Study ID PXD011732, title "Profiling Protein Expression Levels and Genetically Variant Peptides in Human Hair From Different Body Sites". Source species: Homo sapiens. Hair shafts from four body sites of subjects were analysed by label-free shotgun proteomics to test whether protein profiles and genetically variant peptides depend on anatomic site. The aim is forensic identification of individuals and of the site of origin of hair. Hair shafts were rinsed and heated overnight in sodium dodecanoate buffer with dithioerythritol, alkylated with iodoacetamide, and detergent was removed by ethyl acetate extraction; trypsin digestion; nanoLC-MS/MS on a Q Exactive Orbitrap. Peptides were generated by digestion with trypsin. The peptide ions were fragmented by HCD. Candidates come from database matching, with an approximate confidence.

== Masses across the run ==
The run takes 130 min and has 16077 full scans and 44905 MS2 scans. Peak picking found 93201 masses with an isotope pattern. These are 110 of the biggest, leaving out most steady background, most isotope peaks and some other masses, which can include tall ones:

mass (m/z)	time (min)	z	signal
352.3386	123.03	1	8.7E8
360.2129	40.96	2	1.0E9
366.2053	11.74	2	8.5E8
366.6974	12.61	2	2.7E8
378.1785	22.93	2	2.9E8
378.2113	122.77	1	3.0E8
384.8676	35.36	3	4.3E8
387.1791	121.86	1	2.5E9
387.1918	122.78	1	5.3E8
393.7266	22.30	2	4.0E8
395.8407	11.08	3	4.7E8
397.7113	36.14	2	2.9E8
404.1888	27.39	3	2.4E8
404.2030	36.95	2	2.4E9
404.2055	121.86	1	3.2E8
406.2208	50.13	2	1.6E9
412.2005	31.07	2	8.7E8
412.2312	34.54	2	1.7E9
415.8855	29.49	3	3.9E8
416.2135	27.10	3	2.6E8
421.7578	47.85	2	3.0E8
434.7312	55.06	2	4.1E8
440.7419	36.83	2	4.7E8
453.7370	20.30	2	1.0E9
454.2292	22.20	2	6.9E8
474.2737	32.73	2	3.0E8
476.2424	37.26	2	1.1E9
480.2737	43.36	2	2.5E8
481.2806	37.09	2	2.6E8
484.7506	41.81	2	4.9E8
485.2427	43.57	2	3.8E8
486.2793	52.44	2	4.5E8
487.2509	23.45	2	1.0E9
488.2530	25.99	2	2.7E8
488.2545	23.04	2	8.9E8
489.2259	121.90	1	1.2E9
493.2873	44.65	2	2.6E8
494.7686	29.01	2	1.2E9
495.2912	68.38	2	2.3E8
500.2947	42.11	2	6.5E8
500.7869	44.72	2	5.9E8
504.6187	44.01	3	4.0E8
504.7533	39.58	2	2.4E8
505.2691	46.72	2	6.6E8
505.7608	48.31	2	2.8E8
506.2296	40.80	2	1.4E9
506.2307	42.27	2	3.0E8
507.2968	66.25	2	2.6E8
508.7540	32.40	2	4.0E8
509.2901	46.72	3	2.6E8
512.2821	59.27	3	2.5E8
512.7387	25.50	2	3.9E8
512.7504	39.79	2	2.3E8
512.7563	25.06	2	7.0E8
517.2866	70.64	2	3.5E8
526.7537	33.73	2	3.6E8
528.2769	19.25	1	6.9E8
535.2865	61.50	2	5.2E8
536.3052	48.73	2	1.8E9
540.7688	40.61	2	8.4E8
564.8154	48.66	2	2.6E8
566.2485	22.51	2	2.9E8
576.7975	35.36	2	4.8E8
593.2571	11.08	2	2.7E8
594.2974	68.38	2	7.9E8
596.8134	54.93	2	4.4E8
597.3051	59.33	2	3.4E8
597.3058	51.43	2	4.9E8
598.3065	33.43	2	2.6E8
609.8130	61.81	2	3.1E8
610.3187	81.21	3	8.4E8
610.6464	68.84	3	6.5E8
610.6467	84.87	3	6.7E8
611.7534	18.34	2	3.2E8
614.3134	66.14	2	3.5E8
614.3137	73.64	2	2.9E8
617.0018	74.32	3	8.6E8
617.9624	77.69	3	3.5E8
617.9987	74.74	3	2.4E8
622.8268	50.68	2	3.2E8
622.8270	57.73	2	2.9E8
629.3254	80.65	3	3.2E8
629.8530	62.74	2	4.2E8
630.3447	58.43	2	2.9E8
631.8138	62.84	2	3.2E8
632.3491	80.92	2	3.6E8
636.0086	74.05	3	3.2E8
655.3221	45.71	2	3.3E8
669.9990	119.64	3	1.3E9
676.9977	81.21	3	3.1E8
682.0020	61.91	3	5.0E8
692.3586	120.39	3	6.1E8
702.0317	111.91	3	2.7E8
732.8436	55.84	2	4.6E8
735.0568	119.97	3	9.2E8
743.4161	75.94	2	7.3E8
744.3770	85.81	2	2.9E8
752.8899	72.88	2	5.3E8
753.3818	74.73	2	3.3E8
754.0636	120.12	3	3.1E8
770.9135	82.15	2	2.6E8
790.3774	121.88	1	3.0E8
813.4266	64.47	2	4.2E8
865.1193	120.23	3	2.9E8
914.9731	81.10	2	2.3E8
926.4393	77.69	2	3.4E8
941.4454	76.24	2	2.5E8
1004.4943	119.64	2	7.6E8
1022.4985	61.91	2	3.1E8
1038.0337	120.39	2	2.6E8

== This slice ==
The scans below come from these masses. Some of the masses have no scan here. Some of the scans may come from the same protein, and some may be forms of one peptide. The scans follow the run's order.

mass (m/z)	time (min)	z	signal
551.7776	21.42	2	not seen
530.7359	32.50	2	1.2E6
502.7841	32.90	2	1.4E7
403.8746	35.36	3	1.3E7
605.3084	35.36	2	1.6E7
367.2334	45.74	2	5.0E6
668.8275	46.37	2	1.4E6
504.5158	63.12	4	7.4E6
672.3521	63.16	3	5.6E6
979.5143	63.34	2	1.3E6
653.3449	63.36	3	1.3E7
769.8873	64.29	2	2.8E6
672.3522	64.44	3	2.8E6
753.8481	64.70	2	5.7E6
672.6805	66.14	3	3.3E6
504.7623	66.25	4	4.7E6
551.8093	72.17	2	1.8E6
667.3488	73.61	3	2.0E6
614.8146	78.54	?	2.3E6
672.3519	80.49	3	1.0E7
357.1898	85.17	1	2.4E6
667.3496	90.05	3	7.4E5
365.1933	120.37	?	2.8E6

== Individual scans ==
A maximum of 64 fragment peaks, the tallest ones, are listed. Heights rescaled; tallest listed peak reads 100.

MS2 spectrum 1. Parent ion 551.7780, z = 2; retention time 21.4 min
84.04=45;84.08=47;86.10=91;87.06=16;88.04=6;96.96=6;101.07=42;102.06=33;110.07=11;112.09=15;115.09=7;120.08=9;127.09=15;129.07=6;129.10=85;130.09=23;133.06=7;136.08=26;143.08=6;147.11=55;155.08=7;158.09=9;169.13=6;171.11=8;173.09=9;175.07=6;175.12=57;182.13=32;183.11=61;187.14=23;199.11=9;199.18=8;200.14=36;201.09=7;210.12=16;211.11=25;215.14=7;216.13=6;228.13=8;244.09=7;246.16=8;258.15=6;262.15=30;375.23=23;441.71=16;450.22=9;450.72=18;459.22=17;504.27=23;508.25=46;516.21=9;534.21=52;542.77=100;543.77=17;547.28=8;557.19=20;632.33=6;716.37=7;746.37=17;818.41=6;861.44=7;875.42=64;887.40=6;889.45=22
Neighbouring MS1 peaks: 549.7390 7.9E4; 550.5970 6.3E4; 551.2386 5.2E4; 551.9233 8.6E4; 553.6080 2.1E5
Fragment assignments:
ion	m/z
y1	175.12
y2	262.15
y3	375.23
y4	504.27
y5	632.33
y6	746.37
y7	875.42
b2	228.13
y1-NH3	158.09
b2-H2O	210.12
b2-NH3	211.11
a1	101.07
a2	200.14
p-H2O²⁺	542.77
imm(E-H2O)	84.04
imm(L/I)	86.10
imm(N)	87.06
imm(E)	102.06
imm(R-NH3)	112.09
Proposed peptide: QVENQELSR
Assignment confidence: very high
Not ruled out: none
Source protein: Isoform 3 of G-protein coupled receptor family C group 5 member D (GPRC5D, Q9NZD1-3) (or a close relative)

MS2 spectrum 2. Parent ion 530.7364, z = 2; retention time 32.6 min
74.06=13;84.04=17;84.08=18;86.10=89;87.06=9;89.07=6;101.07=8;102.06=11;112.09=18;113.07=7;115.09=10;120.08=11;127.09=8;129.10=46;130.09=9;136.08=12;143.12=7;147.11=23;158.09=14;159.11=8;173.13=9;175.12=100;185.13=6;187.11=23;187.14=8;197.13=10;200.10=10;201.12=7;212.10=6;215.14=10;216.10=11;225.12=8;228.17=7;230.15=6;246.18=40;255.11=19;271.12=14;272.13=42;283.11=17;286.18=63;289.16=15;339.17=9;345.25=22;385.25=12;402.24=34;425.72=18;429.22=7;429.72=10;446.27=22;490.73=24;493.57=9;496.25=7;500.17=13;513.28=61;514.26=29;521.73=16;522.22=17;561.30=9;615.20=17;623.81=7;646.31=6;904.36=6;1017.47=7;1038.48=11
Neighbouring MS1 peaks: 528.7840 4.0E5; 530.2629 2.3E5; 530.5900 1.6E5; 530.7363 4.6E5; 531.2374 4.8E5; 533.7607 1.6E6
Fragment assignments:
ion	m/z
y1	175.12
y4	446.27
y5	561.30
b2	200.10
b4	500.17
b5	615.20
y1-NH3	158.09
p-H2O²⁺	521.73
p-NH3²⁺	522.22
imm(Q-NH3)	84.04
imm(L/I)	86.10
imm(Q)	101.07
imm(R-NH3)	112.09
imm(Y)	136.08
Proposed peptide: AQYDDIASR and a sodium ion in place of a proton (+21.982 Da), position not fixed by the fragments
Assignment confidence: high
Not ruled out: none

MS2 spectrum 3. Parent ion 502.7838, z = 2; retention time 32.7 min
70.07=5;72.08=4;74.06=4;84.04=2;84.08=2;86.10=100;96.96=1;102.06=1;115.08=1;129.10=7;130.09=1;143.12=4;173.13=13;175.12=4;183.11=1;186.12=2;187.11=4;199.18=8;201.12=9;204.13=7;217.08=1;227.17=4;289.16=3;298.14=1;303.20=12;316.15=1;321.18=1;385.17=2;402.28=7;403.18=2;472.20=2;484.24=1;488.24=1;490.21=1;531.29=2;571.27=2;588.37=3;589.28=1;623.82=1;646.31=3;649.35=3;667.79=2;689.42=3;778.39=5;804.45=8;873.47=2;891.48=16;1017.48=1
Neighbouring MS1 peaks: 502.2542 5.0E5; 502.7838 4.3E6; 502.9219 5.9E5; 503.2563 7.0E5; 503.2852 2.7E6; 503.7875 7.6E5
Fragment assignments:
ion	m/z
y1	204.13
y7	804.45
y8	891.48
b2	201.12
b6	589.28
y1-H2O	186.12
y1-NH3	187.11
y8-H2O	873.47
b2-H2O	183.11
b5-H2O	484.24
b6-H2O	571.27
a2	173.13
imm(V)	72.08
imm(L/I)	86.10
Proposed peptide: LSSVDSVLK(cam)
Assignment confidence: low
Not ruled out: LLEAASVSSK - very low
Source protein: Nck-associated protein 1 (NCKAP1, Q9Y2A7), if the peptide is right

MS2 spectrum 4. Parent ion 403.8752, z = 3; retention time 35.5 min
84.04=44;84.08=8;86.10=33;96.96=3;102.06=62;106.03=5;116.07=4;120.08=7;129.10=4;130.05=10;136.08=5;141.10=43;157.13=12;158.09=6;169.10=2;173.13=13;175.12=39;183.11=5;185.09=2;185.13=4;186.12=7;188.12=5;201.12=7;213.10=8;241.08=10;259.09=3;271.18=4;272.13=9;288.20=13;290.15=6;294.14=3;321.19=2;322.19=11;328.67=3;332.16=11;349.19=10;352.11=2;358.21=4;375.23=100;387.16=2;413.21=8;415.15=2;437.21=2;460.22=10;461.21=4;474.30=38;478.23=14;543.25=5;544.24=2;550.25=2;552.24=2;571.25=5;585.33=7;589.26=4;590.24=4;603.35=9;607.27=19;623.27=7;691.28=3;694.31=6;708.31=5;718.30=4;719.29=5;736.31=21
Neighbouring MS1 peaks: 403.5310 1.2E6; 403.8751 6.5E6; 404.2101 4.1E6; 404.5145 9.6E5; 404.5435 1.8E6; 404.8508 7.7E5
Fragment assignments:
ion	m/z
y1	175.12
y2	288.20
y3	375.23
y3²⁺	188.12
y4	474.30
y5	603.35
b4	607.27
b5	736.31
y1-NH3	158.09
y2-NH3	271.18
y3-NH3	358.21
y5-H2O	585.33
b5-H2O	718.30
internal-SL-CO	173.13
internal-SL-H2O	183.11
internal-SL	201.12
imm(E-H2O)	84.04
imm(L/I)	86.10
imm(E)	102.06
Proposed peptide: HWPWEVSLR
Assignment confidence: very high
Not ruled out: none
Source protein: Putative serine protease 45 (PRSS45P, Q7RTY3)

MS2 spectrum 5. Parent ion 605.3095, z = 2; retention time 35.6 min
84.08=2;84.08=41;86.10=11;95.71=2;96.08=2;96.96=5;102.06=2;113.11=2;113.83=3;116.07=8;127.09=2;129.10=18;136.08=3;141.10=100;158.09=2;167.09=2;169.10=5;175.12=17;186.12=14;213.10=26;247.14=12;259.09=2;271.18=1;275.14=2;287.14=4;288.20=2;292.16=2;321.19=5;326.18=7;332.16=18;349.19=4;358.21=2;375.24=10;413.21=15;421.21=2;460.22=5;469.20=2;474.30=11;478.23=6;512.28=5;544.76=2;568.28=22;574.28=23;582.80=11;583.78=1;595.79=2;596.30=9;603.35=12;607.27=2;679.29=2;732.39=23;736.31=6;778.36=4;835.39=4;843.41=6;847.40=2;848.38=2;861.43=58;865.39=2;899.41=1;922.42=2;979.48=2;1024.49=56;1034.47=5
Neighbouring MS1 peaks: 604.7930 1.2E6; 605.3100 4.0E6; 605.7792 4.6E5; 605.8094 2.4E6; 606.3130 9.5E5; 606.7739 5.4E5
Same neutral mass as scan 4, at another charge and at about the same time. Shared peaks include scan 4's b4, b5, y1, y2, y3, y4 and y5.
Fragment assignments:
ion	m/z
y1	175.12
y2	288.20
y3	375.24
y4	474.30
y5	603.35
b4	607.27
b5	736.31
b6	835.39
b7	922.42
y1-NH3	158.09
y2-NH3	271.18
y3-NH3	358.21
p-H2O²⁺	596.30
imm(L/I)	86.10
imm(E)	102.06
Proposed peptide: HWPWEVSLR
Assignment confidence: high
Not ruled out: none
Source protein: Putative serine protease 45 (PRSS45P, Q7RTY3)

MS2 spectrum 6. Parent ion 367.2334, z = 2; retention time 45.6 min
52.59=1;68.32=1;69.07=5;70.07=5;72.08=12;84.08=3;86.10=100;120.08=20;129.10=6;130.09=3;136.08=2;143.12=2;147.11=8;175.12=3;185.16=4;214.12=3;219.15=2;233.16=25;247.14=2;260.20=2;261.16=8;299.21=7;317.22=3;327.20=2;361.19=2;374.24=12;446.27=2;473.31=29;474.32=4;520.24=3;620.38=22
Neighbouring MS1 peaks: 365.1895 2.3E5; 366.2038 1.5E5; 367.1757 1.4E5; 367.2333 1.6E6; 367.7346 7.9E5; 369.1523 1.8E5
Fragment assignments:
ion	m/z
y1	147.11
y2	260.20
y3	317.22
y4	374.24
y5	473.31
y6	620.38
b2	261.16
y1-H2O	129.10
y1-NH3	130.09
y3-H2O	299.21
a2	233.16
internal-VGG	214.12
internal-FV-CO	219.15
internal-FV	247.14
internal-VGGI	327.20
internal-FVGG	361.19
imm(V)	72.08
imm(K-NH3)	84.08
imm(L/I)	86.10
imm(F)	120.08
Proposed peptide: LFVGGIK
Assignment confidence: high
Not ruled out: none
Source protein: Heterogeneous nuclear ribonucleoprotein A1 (HNRNPA1, P09651) (or a close relative)

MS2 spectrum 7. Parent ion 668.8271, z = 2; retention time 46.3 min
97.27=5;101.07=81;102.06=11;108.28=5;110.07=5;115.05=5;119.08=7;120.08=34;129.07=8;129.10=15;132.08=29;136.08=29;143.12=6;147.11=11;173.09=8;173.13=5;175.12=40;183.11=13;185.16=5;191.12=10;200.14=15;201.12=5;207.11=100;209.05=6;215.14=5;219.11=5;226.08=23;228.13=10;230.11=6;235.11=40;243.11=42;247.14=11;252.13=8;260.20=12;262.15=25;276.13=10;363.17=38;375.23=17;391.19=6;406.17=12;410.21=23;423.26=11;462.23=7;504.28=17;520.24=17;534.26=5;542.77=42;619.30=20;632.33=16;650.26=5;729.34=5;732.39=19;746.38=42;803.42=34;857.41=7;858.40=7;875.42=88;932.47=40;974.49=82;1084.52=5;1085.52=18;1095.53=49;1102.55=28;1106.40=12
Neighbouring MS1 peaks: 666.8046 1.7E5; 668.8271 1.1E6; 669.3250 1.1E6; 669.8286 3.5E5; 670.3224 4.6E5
Relative to scan 1, this peptide measures about 234.10 Da heavier. Shared peaks include that scan's y1, y2, y3, y4, y5, y6 and y7. Shifted by that mass: scan 1's b2 to 462.23 (b4 here).
Fragment assignments:
ion	m/z
y1	175.12
y2	262.15
y3	375.23
y4	504.28
y5	632.33
y6	746.38
y7	875.42
y8	974.49
y9	1102.55
b2	235.11
b3	363.17
b4	462.23
y7-H2O	857.41
y7-NH3	858.40
y9-NH3	1085.52
y9-H2O²⁺	542.77
a2	207.11
internal-LS-CO	173.13
internal-LS-H2O	183.11
internal-QV-CO	200.14
internal-LS	201.12
internal-QV	228.13
internal-NQ	243.11
internal-FQ	276.13
imm(Q)	101.07
imm(E)	102.06
imm(F)	120.08
Proposed peptide: SFQVENQELSR
Assignment confidence: very high
Not ruled out: none
Source protein: Isoform 3 of G-protein coupled receptor family C group 5 member D (GPRC5D, Q9NZD1-3) (or a close relative)

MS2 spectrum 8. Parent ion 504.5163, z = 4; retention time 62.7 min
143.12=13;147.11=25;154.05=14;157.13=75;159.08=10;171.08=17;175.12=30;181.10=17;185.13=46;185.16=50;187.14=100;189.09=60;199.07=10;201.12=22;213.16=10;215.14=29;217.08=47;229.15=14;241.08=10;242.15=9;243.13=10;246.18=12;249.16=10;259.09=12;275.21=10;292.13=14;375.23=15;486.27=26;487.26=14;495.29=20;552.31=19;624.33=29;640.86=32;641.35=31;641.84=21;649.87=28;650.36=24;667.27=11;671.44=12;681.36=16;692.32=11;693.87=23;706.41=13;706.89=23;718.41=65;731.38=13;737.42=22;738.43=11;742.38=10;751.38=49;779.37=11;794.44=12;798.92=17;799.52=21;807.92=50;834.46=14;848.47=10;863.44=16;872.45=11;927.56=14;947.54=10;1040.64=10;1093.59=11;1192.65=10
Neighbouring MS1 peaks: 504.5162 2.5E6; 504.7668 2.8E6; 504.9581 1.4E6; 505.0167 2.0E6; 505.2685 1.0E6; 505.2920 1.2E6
Fragment assignments:
ion	m/z
y1	147.11
y2	275.21
y4	495.29
y5	624.33
y6	737.42
y9	1093.59
y10	1192.65
y11²⁺	693.87
y12²⁺	751.38
y13²⁺	807.92
y14²⁺	872.45
b2	185.13
y12-H2O²⁺	742.38
y13-H2O²⁺	798.92
y14-H2O²⁺	863.44
a2	157.13
Proposed peptide: LASELDH(cam)VQEVLEGYKK
Assignment confidence: high
Not ruled out: none

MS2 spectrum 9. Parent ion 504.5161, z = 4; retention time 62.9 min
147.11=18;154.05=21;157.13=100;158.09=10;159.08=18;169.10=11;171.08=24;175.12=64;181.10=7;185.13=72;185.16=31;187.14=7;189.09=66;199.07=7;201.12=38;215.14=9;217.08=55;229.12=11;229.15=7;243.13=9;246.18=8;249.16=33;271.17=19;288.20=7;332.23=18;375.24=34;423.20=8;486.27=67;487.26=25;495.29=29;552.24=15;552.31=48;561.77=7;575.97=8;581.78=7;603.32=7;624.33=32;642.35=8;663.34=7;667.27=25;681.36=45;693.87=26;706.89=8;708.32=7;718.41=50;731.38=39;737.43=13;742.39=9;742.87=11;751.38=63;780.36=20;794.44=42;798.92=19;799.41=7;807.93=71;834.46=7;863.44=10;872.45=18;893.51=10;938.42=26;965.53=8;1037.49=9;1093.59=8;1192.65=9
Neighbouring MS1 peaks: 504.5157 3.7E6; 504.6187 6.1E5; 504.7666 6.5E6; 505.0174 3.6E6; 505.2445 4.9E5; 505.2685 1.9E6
Same precursor as scan 8 and at about the same time. A modification may sit on another residue here, which would move the fragments between the two sites. Shared peaks include scan 8's b2, y1, y11²⁺, y12²⁺, y13²⁺ and y14²⁺.
Fragment assignments:
ion	m/z
y1	147.11
y2	332.23
y3	495.29
y4	552.31
y5	681.36
y6	794.44
y7	893.51
y11²⁺	693.87
y12²⁺	751.38
y13²⁺	807.93
y14²⁺	872.45
b2	185.13
b10²⁺	561.77
y5-H2O	663.34
y12-H2O²⁺	742.39
y12-NH3²⁺	742.87
y13-H2O²⁺	798.92
y13-NH3²⁺	799.41
y14-H2O²⁺	863.44
a2	157.13
internal-AS	159.08
internal-SE-CO	189.09
internal-SE-H2O	199.07
internal-LD-CO	201.12
internal-EL-CO	215.14
internal-SE	217.08
internal-LD	229.12
internal-EL	243.13
Proposed peptide: LASELDHVQEVLEGYK(cam)K
Assignment confidence: high
Not ruled out: none

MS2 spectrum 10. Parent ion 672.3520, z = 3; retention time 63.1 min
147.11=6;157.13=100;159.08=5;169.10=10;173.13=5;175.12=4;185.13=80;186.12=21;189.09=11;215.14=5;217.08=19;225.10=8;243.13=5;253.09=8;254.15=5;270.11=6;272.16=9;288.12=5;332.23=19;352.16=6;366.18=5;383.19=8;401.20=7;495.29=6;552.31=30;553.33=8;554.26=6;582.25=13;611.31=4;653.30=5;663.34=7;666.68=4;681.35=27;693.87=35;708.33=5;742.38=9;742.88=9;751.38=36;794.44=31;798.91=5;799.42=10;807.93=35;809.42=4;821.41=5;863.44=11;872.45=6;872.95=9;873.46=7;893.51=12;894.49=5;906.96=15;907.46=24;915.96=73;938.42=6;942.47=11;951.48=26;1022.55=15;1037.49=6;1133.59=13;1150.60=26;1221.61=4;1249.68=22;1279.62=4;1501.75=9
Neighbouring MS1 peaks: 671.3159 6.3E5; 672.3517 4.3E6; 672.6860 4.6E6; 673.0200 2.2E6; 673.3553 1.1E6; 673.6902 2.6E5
The same neutral mass as scan 9, in a different charge state and at about the same time. The peaks in common include that scan's y4, y5, y6, y7, y11²⁺, y12²⁺, y13²⁺ and y14²⁺.
Fragment assignments:
ion	m/z
y1	147.11
y2	332.23
y3	495.29
y4	552.31
y5	681.35
y6	794.44
y7	893.51
y8	1022.55
y9	1150.60
y10	1249.68
y11²⁺	693.87
y12	1501.75
y12²⁺	751.38
y13²⁺	807.93
y14²⁺	872.45
y15²⁺	915.96
y16²⁺	951.48
b2	185.13
b3	272.16
b4	401.20
b11	1221.61
b11²⁺	611.31
y5-H2O	663.34
y9-NH3	1133.59
y12-H2O²⁺	742.38
y14-H2O²⁺	863.44
y15-H2O²⁺	906.96
y15-NH3²⁺	907.46
y16-H2O²⁺	942.47
b3-H2O	254.15
b4-H2O	383.19
a2	157.13
p-NH3³⁺	666.68
internal-AS	159.08
internal-SE-CO	189.09
internal-EL-CO	215.14
internal-SE	217.08
internal-DH-CO	225.10
internal-EL	243.13
internal-DH	253.09
internal-ASE-H2O	270.11
internal-ASE	288.12
internal-DHV	352.16
internal-LDH	366.18
y12-H2O²⁺ iso1	742.88
y14²⁺ iso1	872.95
Proposed peptide: LASELDHVQEVLEGYK(cam)K
Assignment confidence: high
Not ruled out: LASELDHVQEVLEGYKK(cam) - very low
The peaks do not settle the modification site.

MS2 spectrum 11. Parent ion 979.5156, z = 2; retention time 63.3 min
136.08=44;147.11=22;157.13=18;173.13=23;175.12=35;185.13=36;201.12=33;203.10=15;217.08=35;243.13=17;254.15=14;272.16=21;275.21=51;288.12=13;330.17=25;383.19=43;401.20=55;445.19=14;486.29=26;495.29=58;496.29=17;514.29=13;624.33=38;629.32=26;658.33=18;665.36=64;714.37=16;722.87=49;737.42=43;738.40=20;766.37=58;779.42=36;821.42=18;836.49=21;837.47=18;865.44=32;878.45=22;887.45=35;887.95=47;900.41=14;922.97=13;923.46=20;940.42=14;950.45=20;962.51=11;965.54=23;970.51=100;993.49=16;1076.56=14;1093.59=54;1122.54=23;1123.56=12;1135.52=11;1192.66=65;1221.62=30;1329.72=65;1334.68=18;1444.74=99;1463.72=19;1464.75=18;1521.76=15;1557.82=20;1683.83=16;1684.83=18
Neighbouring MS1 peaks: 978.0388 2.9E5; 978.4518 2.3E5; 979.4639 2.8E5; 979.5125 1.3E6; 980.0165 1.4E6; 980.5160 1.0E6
Against scan 10, the neutral mass is about 57.02 Da lighter. Recurring here: scan 10's b2, b3, b4, b11 and y1. Moved by the same mass: that scan's y2 to 275.21, y4 to 495.29, y5 to 624.33, y6 to 737.42, y7 to 836.49.
Fragment assignments:
ion	m/z
y1	147.11
y2	275.21
y4	495.29
y5	624.33
y6	737.42
y7	836.49
y8	965.54
y9	1093.59
y10	1192.66
y11	1329.72
y11²⁺	665.36
y12	1444.74
y12²⁺	722.87
y13	1557.82
y13²⁺	779.42
y15²⁺	887.45
y16²⁺	922.97
b2	185.13
b3	272.16
b4	401.20
b5	514.29
b6	629.32
b7	766.37
b8	865.44
b9	993.49
b10	1122.54
b11	1221.62
b12	1334.68
b13	1463.72
b15	1683.83
y9-NH3	1076.56
y12-NH3²⁺	714.37
y15-H2O²⁺	878.45
b3-H2O	254.15
b4-H2O	383.19
a2	157.13
a5	486.29
p-H2O²⁺	970.51
internal-SE	217.08
internal-EL	243.13
internal-ASE	288.12
internal-SEL	330.17
internal-SELD	445.19
imm(Y)	136.08
y15²⁺ iso1	887.95
y16²⁺ iso1	923.46
b15 iso1	1684.83
Proposed peptide: LASELDHVQEVLEGYKK
Assignment confidence: very high
Not ruled out: none

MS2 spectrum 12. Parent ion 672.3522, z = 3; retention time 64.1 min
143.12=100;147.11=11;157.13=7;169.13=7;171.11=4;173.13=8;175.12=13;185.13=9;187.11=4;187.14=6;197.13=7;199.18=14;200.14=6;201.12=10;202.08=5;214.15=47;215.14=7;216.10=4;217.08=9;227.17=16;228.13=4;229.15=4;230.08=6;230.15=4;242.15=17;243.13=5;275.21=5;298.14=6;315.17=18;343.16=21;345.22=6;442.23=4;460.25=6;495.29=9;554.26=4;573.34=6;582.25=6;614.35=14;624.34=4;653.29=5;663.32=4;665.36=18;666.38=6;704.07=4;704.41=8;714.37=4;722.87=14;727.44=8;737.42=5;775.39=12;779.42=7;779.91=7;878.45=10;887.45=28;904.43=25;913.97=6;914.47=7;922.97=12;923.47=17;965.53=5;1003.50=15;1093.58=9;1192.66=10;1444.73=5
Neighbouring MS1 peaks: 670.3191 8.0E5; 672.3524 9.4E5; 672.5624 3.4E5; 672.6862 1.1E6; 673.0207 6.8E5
Same neutral mass as scan 8, in a different charge state. A modification may sit on another residue here, which would move the fragments between the two sites. The peaks in common include that scan's y1, y2, y4, y5, y6, y9 and y10.
Fragment assignments:
ion	m/z
y1	147.11
y2	275.21
y4	495.29
y5	624.34
y6	737.42
y8	965.53
y9	1093.58
y10	1192.66
y11²⁺	665.36
y12	1444.73
y12²⁺	722.87
y13²⁺	779.42
y15²⁺	887.45
y16²⁺	922.97
b1	171.11
b2	242.15
y12-NH3²⁺	714.37
y15-H2O²⁺	878.45
y16-H2O²⁺	913.97
y16-NH3²⁺	914.47
a1	143.12
a2	214.15
internal-VQ-CO	200.14
internal-EL-CO	215.14
internal-SE	217.08
internal-VQ	228.13
internal-EL	243.13
y16²⁺ iso1	923.47
Proposed peptide: (cam)-LASELDHVQEVLEGYKK
Assignment confidence: moderate
Not ruled out: none

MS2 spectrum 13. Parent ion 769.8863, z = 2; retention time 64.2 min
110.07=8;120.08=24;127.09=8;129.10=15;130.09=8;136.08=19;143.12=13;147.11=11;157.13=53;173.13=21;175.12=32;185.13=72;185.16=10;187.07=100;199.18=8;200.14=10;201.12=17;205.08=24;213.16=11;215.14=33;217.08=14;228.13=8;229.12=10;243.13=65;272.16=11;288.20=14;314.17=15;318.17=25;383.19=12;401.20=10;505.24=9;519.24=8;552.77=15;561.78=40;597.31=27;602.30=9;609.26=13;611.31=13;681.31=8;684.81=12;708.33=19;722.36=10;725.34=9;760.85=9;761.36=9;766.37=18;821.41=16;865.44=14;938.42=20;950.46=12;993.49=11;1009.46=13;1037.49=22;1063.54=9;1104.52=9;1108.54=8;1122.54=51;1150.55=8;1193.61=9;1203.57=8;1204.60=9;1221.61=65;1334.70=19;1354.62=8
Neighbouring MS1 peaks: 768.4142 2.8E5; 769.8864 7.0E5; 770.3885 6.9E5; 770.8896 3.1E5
Compared with scan 11, this peptide measures about 419.26 Da lighter. The peaks in common include scan 11's b3, b4, b7, b8, b9, b10, b11 and b12. Shifted by that mass: that scan's y6 to 318.17 (y3 here).
Fragment assignments:
ion	m/z
y2	205.08
y3	318.17
b2	185.13
b3	272.16
b4	401.20
b7	766.37
b8	865.44
b9	993.49
b10	1122.54
b10²⁺	561.78
b11	1221.61
b11²⁺	611.31
b12	1334.70
y2-H2O	187.07
b4-H2O	383.19
b10-H2O	1104.52
b10-H2O²⁺	552.77
b11-H2O²⁺	602.30
a2	157.13
a11	1193.61
internal-VL-CO	185.16
internal-VQ-CO	200.14
internal-LD-CO	201.12
internal-VL	213.16
internal-EL-CO	215.14
internal-SE	217.08
internal-VQ	228.13
internal-LD	229.12
internal-EL	243.13
imm(H)	110.07
Proposed peptide: LASELDHVQEVLEG
Assignment confidence: very high
Not ruled out: none

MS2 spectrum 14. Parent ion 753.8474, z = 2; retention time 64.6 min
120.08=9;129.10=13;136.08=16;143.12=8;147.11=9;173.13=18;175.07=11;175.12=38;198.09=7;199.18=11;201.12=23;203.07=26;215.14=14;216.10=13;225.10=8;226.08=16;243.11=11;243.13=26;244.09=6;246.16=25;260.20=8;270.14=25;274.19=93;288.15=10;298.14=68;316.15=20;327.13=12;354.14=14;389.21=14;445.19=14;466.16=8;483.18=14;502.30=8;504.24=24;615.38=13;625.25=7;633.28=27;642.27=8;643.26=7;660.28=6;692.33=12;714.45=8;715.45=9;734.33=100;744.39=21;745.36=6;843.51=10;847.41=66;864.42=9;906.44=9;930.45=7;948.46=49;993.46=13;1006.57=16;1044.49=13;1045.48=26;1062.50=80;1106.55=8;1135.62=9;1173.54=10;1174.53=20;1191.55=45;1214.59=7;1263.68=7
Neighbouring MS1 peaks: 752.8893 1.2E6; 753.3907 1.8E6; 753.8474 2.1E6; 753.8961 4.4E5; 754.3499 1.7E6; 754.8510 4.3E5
Fragment assignments:
ion	m/z
y1	175.12
y2	246.16
y4	504.24
y5	633.28
y6	734.33
y7	847.41
y8	948.46
y9	1062.50
y10	1191.55
b2	203.07
b3	316.15
b4	445.19
b6	660.28
y8-H2O	930.45
y9-H2O	1044.49
y9-NH3	1045.48
y10-H2O	1173.54
y10-NH3	1174.53
b3-H2O	298.14
b6-H2O	642.27
b6-NH3	643.26
a2	175.07
a3	288.15
internal-SL-CO	173.13
internal-NT-H2O	198.09
internal-SL	201.12
internal-TL	215.14
internal-NT	216.10
internal-EN-H2O	226.08
internal-LE	243.13
internal-EN	244.09
Proposed peptide: DSLENTLTET(fo)EAR
Assignment confidence: high
Not ruled out: none

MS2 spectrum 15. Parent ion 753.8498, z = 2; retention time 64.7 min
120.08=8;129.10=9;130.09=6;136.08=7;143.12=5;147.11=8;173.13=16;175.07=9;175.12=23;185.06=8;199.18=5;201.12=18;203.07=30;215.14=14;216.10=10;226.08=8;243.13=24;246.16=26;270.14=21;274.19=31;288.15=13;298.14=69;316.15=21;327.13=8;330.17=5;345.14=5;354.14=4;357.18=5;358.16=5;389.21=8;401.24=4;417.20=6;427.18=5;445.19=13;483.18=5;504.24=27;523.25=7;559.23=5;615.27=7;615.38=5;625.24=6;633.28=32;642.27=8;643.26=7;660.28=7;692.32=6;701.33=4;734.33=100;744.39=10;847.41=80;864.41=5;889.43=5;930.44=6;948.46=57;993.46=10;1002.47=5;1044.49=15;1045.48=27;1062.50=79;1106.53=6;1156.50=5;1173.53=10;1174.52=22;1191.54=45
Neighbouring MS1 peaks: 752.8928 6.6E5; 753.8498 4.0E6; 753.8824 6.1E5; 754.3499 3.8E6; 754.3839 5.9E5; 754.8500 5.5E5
Same precursor as scan 14 and at about the same time. Shared peaks include that scan's y2, y4, y5, y6, y7, y8, y9 and y10.
Fragment assignments:
ion	m/z
y1	175.12
y2	246.16
y4	504.24
y5	633.28
y6	734.33
y7	847.41
y8	948.46
y9	1062.50
y10	1191.54
b2	203.07
b3	316.15
b4	445.19
b5	559.23
b6	660.28
y5-H2O	615.27
y8-H2O	930.44
y9-H2O	1044.49
y9-NH3	1045.48
y10-H2O	1173.53
y10-NH3	1174.52
b2-H2O	185.06
b3-H2O	298.14
b4-H2O	427.18
b6-H2O	642.27
b6-NH3	643.26
a2	175.07
a3	288.15
a4	417.20
internal-SL-CO	173.13
internal-SL	201.12
internal-TL	215.14
internal-NT	216.10
internal-LE	243.13
internal-ENT-H2O	327.13
internal-SLE	330.17
internal-ENT	345.14
internal-LEN	357.18
Proposed peptide: DSLENTLTET(fo)EAR
Assignment confidence: high
Not ruled out: none

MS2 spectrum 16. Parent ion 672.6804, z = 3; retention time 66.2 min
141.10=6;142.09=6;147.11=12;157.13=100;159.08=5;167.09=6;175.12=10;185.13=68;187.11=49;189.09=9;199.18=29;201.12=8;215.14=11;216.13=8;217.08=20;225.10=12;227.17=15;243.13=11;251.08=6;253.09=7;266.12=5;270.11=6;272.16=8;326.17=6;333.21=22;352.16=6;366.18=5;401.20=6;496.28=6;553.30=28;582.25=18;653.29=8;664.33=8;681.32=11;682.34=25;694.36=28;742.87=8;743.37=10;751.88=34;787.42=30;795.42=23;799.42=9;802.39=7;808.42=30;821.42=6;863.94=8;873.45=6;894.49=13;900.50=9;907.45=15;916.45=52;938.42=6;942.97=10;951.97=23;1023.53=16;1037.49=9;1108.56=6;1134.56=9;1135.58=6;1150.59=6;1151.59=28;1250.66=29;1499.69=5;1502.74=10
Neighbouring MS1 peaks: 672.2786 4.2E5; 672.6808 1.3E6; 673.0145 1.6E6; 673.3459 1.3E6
Relative to scan 8, this peptide measures about 0.98 Da heavier. The peaks in common include that scan's b2 and y1. Moved by the same mass, divided by the ion's charge: scan 8's y11²⁺ to 694.36, y12²⁺ to 751.88, y13²⁺ to 808.42.
Fragment assignments:
ion	m/z
y1	147.11
y2	333.21
y4	553.30
y5	682.34
y6	795.42
y7	894.49
y8	1023.53
y9	1151.59
y10	1250.66
y11²⁺	694.36
y12	1502.74
y12²⁺	751.88
y13²⁺	808.42
y15²⁺	916.45
y16²⁺	951.97
b2	185.13
b3	272.16
b4	401.20
y5-H2O	664.33
y9-NH3	1134.56
y12-H2O²⁺	742.87
y12-NH3²⁺	743.37
y13-H2O²⁺	799.42
y14-H2O²⁺	863.94
y15-H2O²⁺	907.45
y16-H2O²⁺	942.97
a2	157.13
internal-AS	159.08
internal-SE-CO	189.09
internal-EL-CO	215.14
internal-SE	217.08
internal-DH-CO	225.10
internal-EL	243.13
internal-DH	253.09
internal-DHV	352.16
internal-LDH	366.18
Proposed peptide: LASELDHVQEVLEGYK(cm)K
Assignment confidence: moderate
Not ruled out: LASELDHVQEVLEGYKK(cm) - very low
The peaks do not settle the modification site.

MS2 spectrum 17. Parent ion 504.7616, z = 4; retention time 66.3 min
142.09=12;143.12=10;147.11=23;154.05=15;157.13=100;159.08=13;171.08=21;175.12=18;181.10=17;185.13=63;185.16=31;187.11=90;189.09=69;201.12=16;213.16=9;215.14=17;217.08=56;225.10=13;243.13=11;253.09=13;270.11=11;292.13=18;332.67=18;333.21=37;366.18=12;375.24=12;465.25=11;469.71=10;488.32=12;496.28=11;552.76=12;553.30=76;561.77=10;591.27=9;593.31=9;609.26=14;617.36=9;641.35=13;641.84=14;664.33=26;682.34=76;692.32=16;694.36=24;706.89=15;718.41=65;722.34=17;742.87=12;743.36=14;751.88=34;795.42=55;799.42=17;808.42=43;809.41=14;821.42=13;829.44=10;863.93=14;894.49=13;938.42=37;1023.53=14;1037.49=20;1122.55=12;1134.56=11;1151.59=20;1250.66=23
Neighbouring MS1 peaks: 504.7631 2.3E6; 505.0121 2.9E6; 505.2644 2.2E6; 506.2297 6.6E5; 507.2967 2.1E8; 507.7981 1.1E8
Relative to scan 8, this peptide measures about 0.98 Da heavier. Shared peaks include scan 8's b2 and y1. Shifted by that mass, divided by the ion's charge: that scan's y4 to 496.28 (y3 here), y11²⁺ to 694.36, y12²⁺ to 751.88, y13²⁺ to 808.42.
Fragment assignments:
ion	m/z
y1	147.11
y2	333.21
y3	496.28
y4	553.30
y5	682.34
y6	795.42
y7	894.49
y8	1023.53
y9	1151.59
y10	1250.66
y11²⁺	694.36
y12²⁺	751.88
y13²⁺	808.42
b2	185.13
b10	1122.55
b10²⁺	561.77
y5-H2O	664.33
y5-H2O²⁺	332.67
y9-NH3	1134.56
y12-H2O²⁺	742.87
y12-NH3²⁺	743.36
y13-H2O²⁺	799.42
y14-H2O²⁺	863.93
b10-H2O²⁺	552.76
a2	157.13
internal-AS	159.08
internal-VL-CO	185.16
internal-SE-CO	189.09
internal-VL	213.16
internal-EL-CO	215.14
internal-SE	217.08
internal-DH-CO	225.10
internal-EL	243.13
internal-DH	253.09
internal-LDH	366.18
internal-LDHV	465.25
Proposed peptide: LASELDHVQEVLEGYK(cm)K
Assignment confidence: moderate
Not ruled out: none

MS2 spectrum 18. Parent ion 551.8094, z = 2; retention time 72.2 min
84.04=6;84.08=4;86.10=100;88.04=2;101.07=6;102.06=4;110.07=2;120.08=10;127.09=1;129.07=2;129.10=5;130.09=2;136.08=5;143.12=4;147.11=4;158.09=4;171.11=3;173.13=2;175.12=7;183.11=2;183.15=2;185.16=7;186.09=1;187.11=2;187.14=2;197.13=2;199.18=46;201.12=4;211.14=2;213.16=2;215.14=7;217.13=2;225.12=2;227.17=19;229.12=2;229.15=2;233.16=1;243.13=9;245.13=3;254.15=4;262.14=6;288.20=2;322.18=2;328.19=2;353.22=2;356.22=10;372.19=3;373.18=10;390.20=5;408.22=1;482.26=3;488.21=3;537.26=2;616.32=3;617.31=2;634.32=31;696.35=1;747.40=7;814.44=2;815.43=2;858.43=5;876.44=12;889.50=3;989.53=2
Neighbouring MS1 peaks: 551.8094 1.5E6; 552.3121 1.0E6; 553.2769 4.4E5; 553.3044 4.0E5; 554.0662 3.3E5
Fragment assignments:
ion	m/z
y1	147.11
y2	262.14
y3	390.20
y4	537.26
y5	634.32
y6	747.40
y7	876.44
y8	989.53
b2	227.17
b3	356.22
y1-H2O	129.10
y1-NH3	130.09
y3-H2O	372.19
y7-H2O	858.43
a2	199.18
internal-LP-CO	183.15
internal-LP	211.14
internal-IE-CO	215.14
internal-PF-CO	217.13
internal-IE-H2O	225.12
internal-IE	243.13
internal-PF	245.13
internal-PFQ	373.18
internal-PFQN(deam)	488.21
imm(E-H2O)	84.04
imm(K-NH3)	84.08
imm(L/I)	86.10
imm(Q)	101.07
imm(E)	102.06
imm(F)	120.08
Proposed peptide: IIELPFQN(deam)K
Assignment confidence: very high
Not ruled out: none
Source protein: Serpin B5 (SERPINB5, P36952)

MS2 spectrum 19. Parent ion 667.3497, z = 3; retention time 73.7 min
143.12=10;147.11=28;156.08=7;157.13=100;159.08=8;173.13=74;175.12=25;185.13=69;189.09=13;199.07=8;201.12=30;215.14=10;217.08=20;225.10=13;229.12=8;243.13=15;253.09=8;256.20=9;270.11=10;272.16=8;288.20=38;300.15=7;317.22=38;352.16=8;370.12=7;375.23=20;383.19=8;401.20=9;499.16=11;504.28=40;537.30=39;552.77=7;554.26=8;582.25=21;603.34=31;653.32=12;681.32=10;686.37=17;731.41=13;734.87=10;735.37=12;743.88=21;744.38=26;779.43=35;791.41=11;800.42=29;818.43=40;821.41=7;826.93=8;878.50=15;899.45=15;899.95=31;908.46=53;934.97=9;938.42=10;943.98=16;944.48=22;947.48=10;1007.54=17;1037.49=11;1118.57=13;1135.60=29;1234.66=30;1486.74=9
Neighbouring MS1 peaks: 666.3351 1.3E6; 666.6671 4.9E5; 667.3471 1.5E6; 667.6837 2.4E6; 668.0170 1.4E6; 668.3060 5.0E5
Relative to scan 10, the neutral mass is about 15.01 Da lighter. Recurring here: scan 10's b2, b3, b4 and y1. Shifted by that mass: scan 10's y2 to 317.22, y4 to 537.30, y6 to 779.43, y7 to 878.50, y8 to 1007.54.
Fragment assignments:
ion	m/z
y1	147.11
y2	317.22
y4	537.30
y6	779.43
y7	878.50
y8	1007.54
y8²⁺	504.28
y9	1135.60
y10	1234.66
y11²⁺	686.37
y12	1486.74
y12²⁺	743.88
y13²⁺	800.42
y15²⁺	908.46
y16²⁺	943.98
b2	185.13
b3	272.16
b4	401.20
y9-NH3	1118.57
y12-H2O²⁺	734.87
y13-H2O²⁺	791.41
y15-H2O²⁺	899.45
y15-NH3²⁺	899.95
y16-H2O²⁺	934.97
b4-H2O	383.19
b10-H2O²⁺	552.77
a2	157.13
internal-AS	159.08
internal-SE-CO	189.09
internal-SE-H2O	199.07
internal-LD-CO	201.12
internal-EL-CO	215.14
internal-SE	217.08
internal-DH-CO	225.10
internal-LD	229.12
internal-EL	243.13
internal-DH	253.09
internal-LEG	300.15
internal-DHV	352.16
imm(K(ac))	143.12
y12-H2O²⁺ iso1	735.37
y12²⁺ iso1	744.38
y16²⁺ iso1	944.48
Proposed peptide: LASELDHVQEVLEGYK(ac)K
Assignment confidence: high
Not ruled out: none

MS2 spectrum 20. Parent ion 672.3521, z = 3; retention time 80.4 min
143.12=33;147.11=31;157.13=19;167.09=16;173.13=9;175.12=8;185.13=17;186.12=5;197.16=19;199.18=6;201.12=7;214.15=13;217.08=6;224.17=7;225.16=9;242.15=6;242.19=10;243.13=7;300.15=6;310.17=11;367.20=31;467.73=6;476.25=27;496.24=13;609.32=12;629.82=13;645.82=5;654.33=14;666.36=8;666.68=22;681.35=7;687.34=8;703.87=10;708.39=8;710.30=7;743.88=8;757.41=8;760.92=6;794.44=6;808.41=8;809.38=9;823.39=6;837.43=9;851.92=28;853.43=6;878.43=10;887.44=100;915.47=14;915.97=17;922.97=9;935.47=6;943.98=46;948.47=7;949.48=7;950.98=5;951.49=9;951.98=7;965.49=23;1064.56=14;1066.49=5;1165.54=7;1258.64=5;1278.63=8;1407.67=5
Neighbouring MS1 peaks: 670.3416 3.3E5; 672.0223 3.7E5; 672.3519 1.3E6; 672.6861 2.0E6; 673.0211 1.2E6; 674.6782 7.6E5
Fragment assignments:
ion	m/z
y1	147.11
y5	681.35
y6	794.44
y15²⁺	915.97
y16²⁺	951.49
b2	185.13
a2	157.13
p-H2O³⁺	666.36
p-NH3³⁺	666.68
Proposed peptide: LASELDHVQEVLE(cam)GYKK
Assignment confidence: very low
Not ruled out: LASELDHVQEVLEGYK(cam)K - very low
The peaks do not settle the modification site.

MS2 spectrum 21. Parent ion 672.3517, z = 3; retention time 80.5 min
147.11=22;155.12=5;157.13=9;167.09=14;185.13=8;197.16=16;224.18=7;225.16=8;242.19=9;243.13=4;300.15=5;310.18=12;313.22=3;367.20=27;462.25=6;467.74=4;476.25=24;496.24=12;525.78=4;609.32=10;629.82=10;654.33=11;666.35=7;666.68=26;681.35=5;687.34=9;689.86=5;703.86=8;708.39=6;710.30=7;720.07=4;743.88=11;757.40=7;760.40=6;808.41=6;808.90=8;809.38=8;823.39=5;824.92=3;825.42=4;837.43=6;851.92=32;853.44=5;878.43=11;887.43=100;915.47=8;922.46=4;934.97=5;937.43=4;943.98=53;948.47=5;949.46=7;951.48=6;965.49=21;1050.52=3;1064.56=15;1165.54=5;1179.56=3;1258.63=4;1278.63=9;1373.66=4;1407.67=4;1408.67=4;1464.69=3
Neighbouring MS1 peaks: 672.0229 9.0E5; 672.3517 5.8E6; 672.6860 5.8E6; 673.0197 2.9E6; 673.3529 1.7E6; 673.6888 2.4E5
Fragment assignments:
ion	m/z
y1	147.11
y16²⁺	951.48
b2	185.13
b7	823.39
b8	922.46
b9	1050.52
b10	1179.56
b11	1278.63
b16²⁺	934.97
a2	157.13
p-NH3³⁺	666.68
Proposed peptide: LASELDH(cam)VQEVLEGYKK
Assignment confidence: low
Not ruled out: LASE(cam)LDHVQEVLEGYKK - very low; LASELD(cam)HVQEVLEGYKK - very low
The peaks do not settle the modification site.

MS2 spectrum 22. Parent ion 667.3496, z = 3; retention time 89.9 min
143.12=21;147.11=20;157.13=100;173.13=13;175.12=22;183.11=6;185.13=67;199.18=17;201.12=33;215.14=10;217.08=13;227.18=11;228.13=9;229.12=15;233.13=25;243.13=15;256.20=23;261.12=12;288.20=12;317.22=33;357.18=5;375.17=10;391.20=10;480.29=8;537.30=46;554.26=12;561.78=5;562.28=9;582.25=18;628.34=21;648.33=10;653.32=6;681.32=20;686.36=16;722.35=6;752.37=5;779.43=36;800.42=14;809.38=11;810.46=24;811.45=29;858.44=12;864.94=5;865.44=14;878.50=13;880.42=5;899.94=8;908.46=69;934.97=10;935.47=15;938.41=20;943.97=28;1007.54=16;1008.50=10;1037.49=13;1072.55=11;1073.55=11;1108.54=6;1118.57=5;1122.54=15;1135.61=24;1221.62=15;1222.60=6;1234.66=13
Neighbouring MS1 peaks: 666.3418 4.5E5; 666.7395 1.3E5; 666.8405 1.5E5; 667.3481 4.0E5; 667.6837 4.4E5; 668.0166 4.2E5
The same precursor as scan 19, but 16 min later. The peaks in common include that scan's y7, y8, y9, y10, y11²⁺, y13²⁺, y15²⁺ and y16²⁺.
Fragment assignments:
ion	m/z
y1	147.11
y2	317.22
y3	480.29
y4	537.30
y6	779.43
y7	878.50
y8	1007.54
y9	1135.61
y10	1234.66
y11²⁺	686.36
y13²⁺	800.42
y14²⁺	864.94
y15²⁺	908.46
y16²⁺	943.97
b2	185.13
b8	865.44
b10	1122.54
b10²⁺	561.78
b11	1221.62
y5-H2O	648.33
y9-NH3	1118.57
y15-NH3²⁺	899.94
y16-H2O²⁺	934.97
y16-NH3²⁺	935.47
b14-NH3²⁺	752.37
a2	157.13
internal-LD-CO	201.12
internal-EL-CO	215.14
internal-SE	217.08
internal-VQ	228.13
internal-LD	229.12
internal-EL	243.13
internal-VQE	357.18
internal-GYK(ac)	391.20
imm(K(ac))	143.12
Proposed peptide: LASELDHVQEVLEGYK(ac)K
Assignment confidence: high
Not ruled out: none

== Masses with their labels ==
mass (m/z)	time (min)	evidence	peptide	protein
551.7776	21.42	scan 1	QVENQELSR	GPRC5D (or a close relative)
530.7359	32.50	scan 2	AQYDDIASR plus a sodium ion in place of a proton (+21.982 Da), site not determined	-
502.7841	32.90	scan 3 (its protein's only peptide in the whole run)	LSSVDSVLK(cam) (only a guess)	NCKAP1, if the peptide is right (rests on one peptide)
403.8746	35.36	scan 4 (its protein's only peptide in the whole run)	HWPWEVSLR	PRSS45P (rests on one peptide)
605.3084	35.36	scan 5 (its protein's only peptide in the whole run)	HWPWEVSLR	PRSS45P (rests on one peptide)
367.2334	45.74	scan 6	LFVGGIK	HNRNPA1 (or a close relative)
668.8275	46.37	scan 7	SFQVENQELSR	GPRC5D (or a close relative)
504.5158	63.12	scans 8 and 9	LASELDHVQEVLEGYK(cam)K	-
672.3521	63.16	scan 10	LASELDHVQEVLEGYK(cam)K (site uncertain)	-
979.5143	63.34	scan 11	LASELDHVQEVLEGYKK	-
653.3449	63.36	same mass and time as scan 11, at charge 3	LASELDHVQEVLEGYKK	-
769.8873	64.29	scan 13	LASELDHVQEVLEG	-
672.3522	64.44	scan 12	(cam)-LASELDHVQEVLEGYKK (uncertain)	-
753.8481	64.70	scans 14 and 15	DSLENTLTET(fo)EAR	-
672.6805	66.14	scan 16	LASELDHVQEVLEGYK(cm)K (uncertain)	-
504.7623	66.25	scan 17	LASELDHVQEVLEGYK(cm)K (uncertain)	-
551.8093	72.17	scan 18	IIELPFQN(deam)K	SERPINB5
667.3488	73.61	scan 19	LASELDHVQEVLEGYK(ac)K	-
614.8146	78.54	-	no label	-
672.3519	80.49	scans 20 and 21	LASELDH(cam)VQEVLEGYKK (only a guess)	-
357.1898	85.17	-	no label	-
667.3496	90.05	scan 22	LASELDHVQEVLEGYK(ac)K	-
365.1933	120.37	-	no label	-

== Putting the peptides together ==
- Scans 1 and 7: 2 peptides of Isoform 3 of G-protein coupled receptor family C group 5 member D (GPRC5D, Q9NZD1-3). These scans cover residues 288-298 of its 323 residues. Each could also come from a close relative.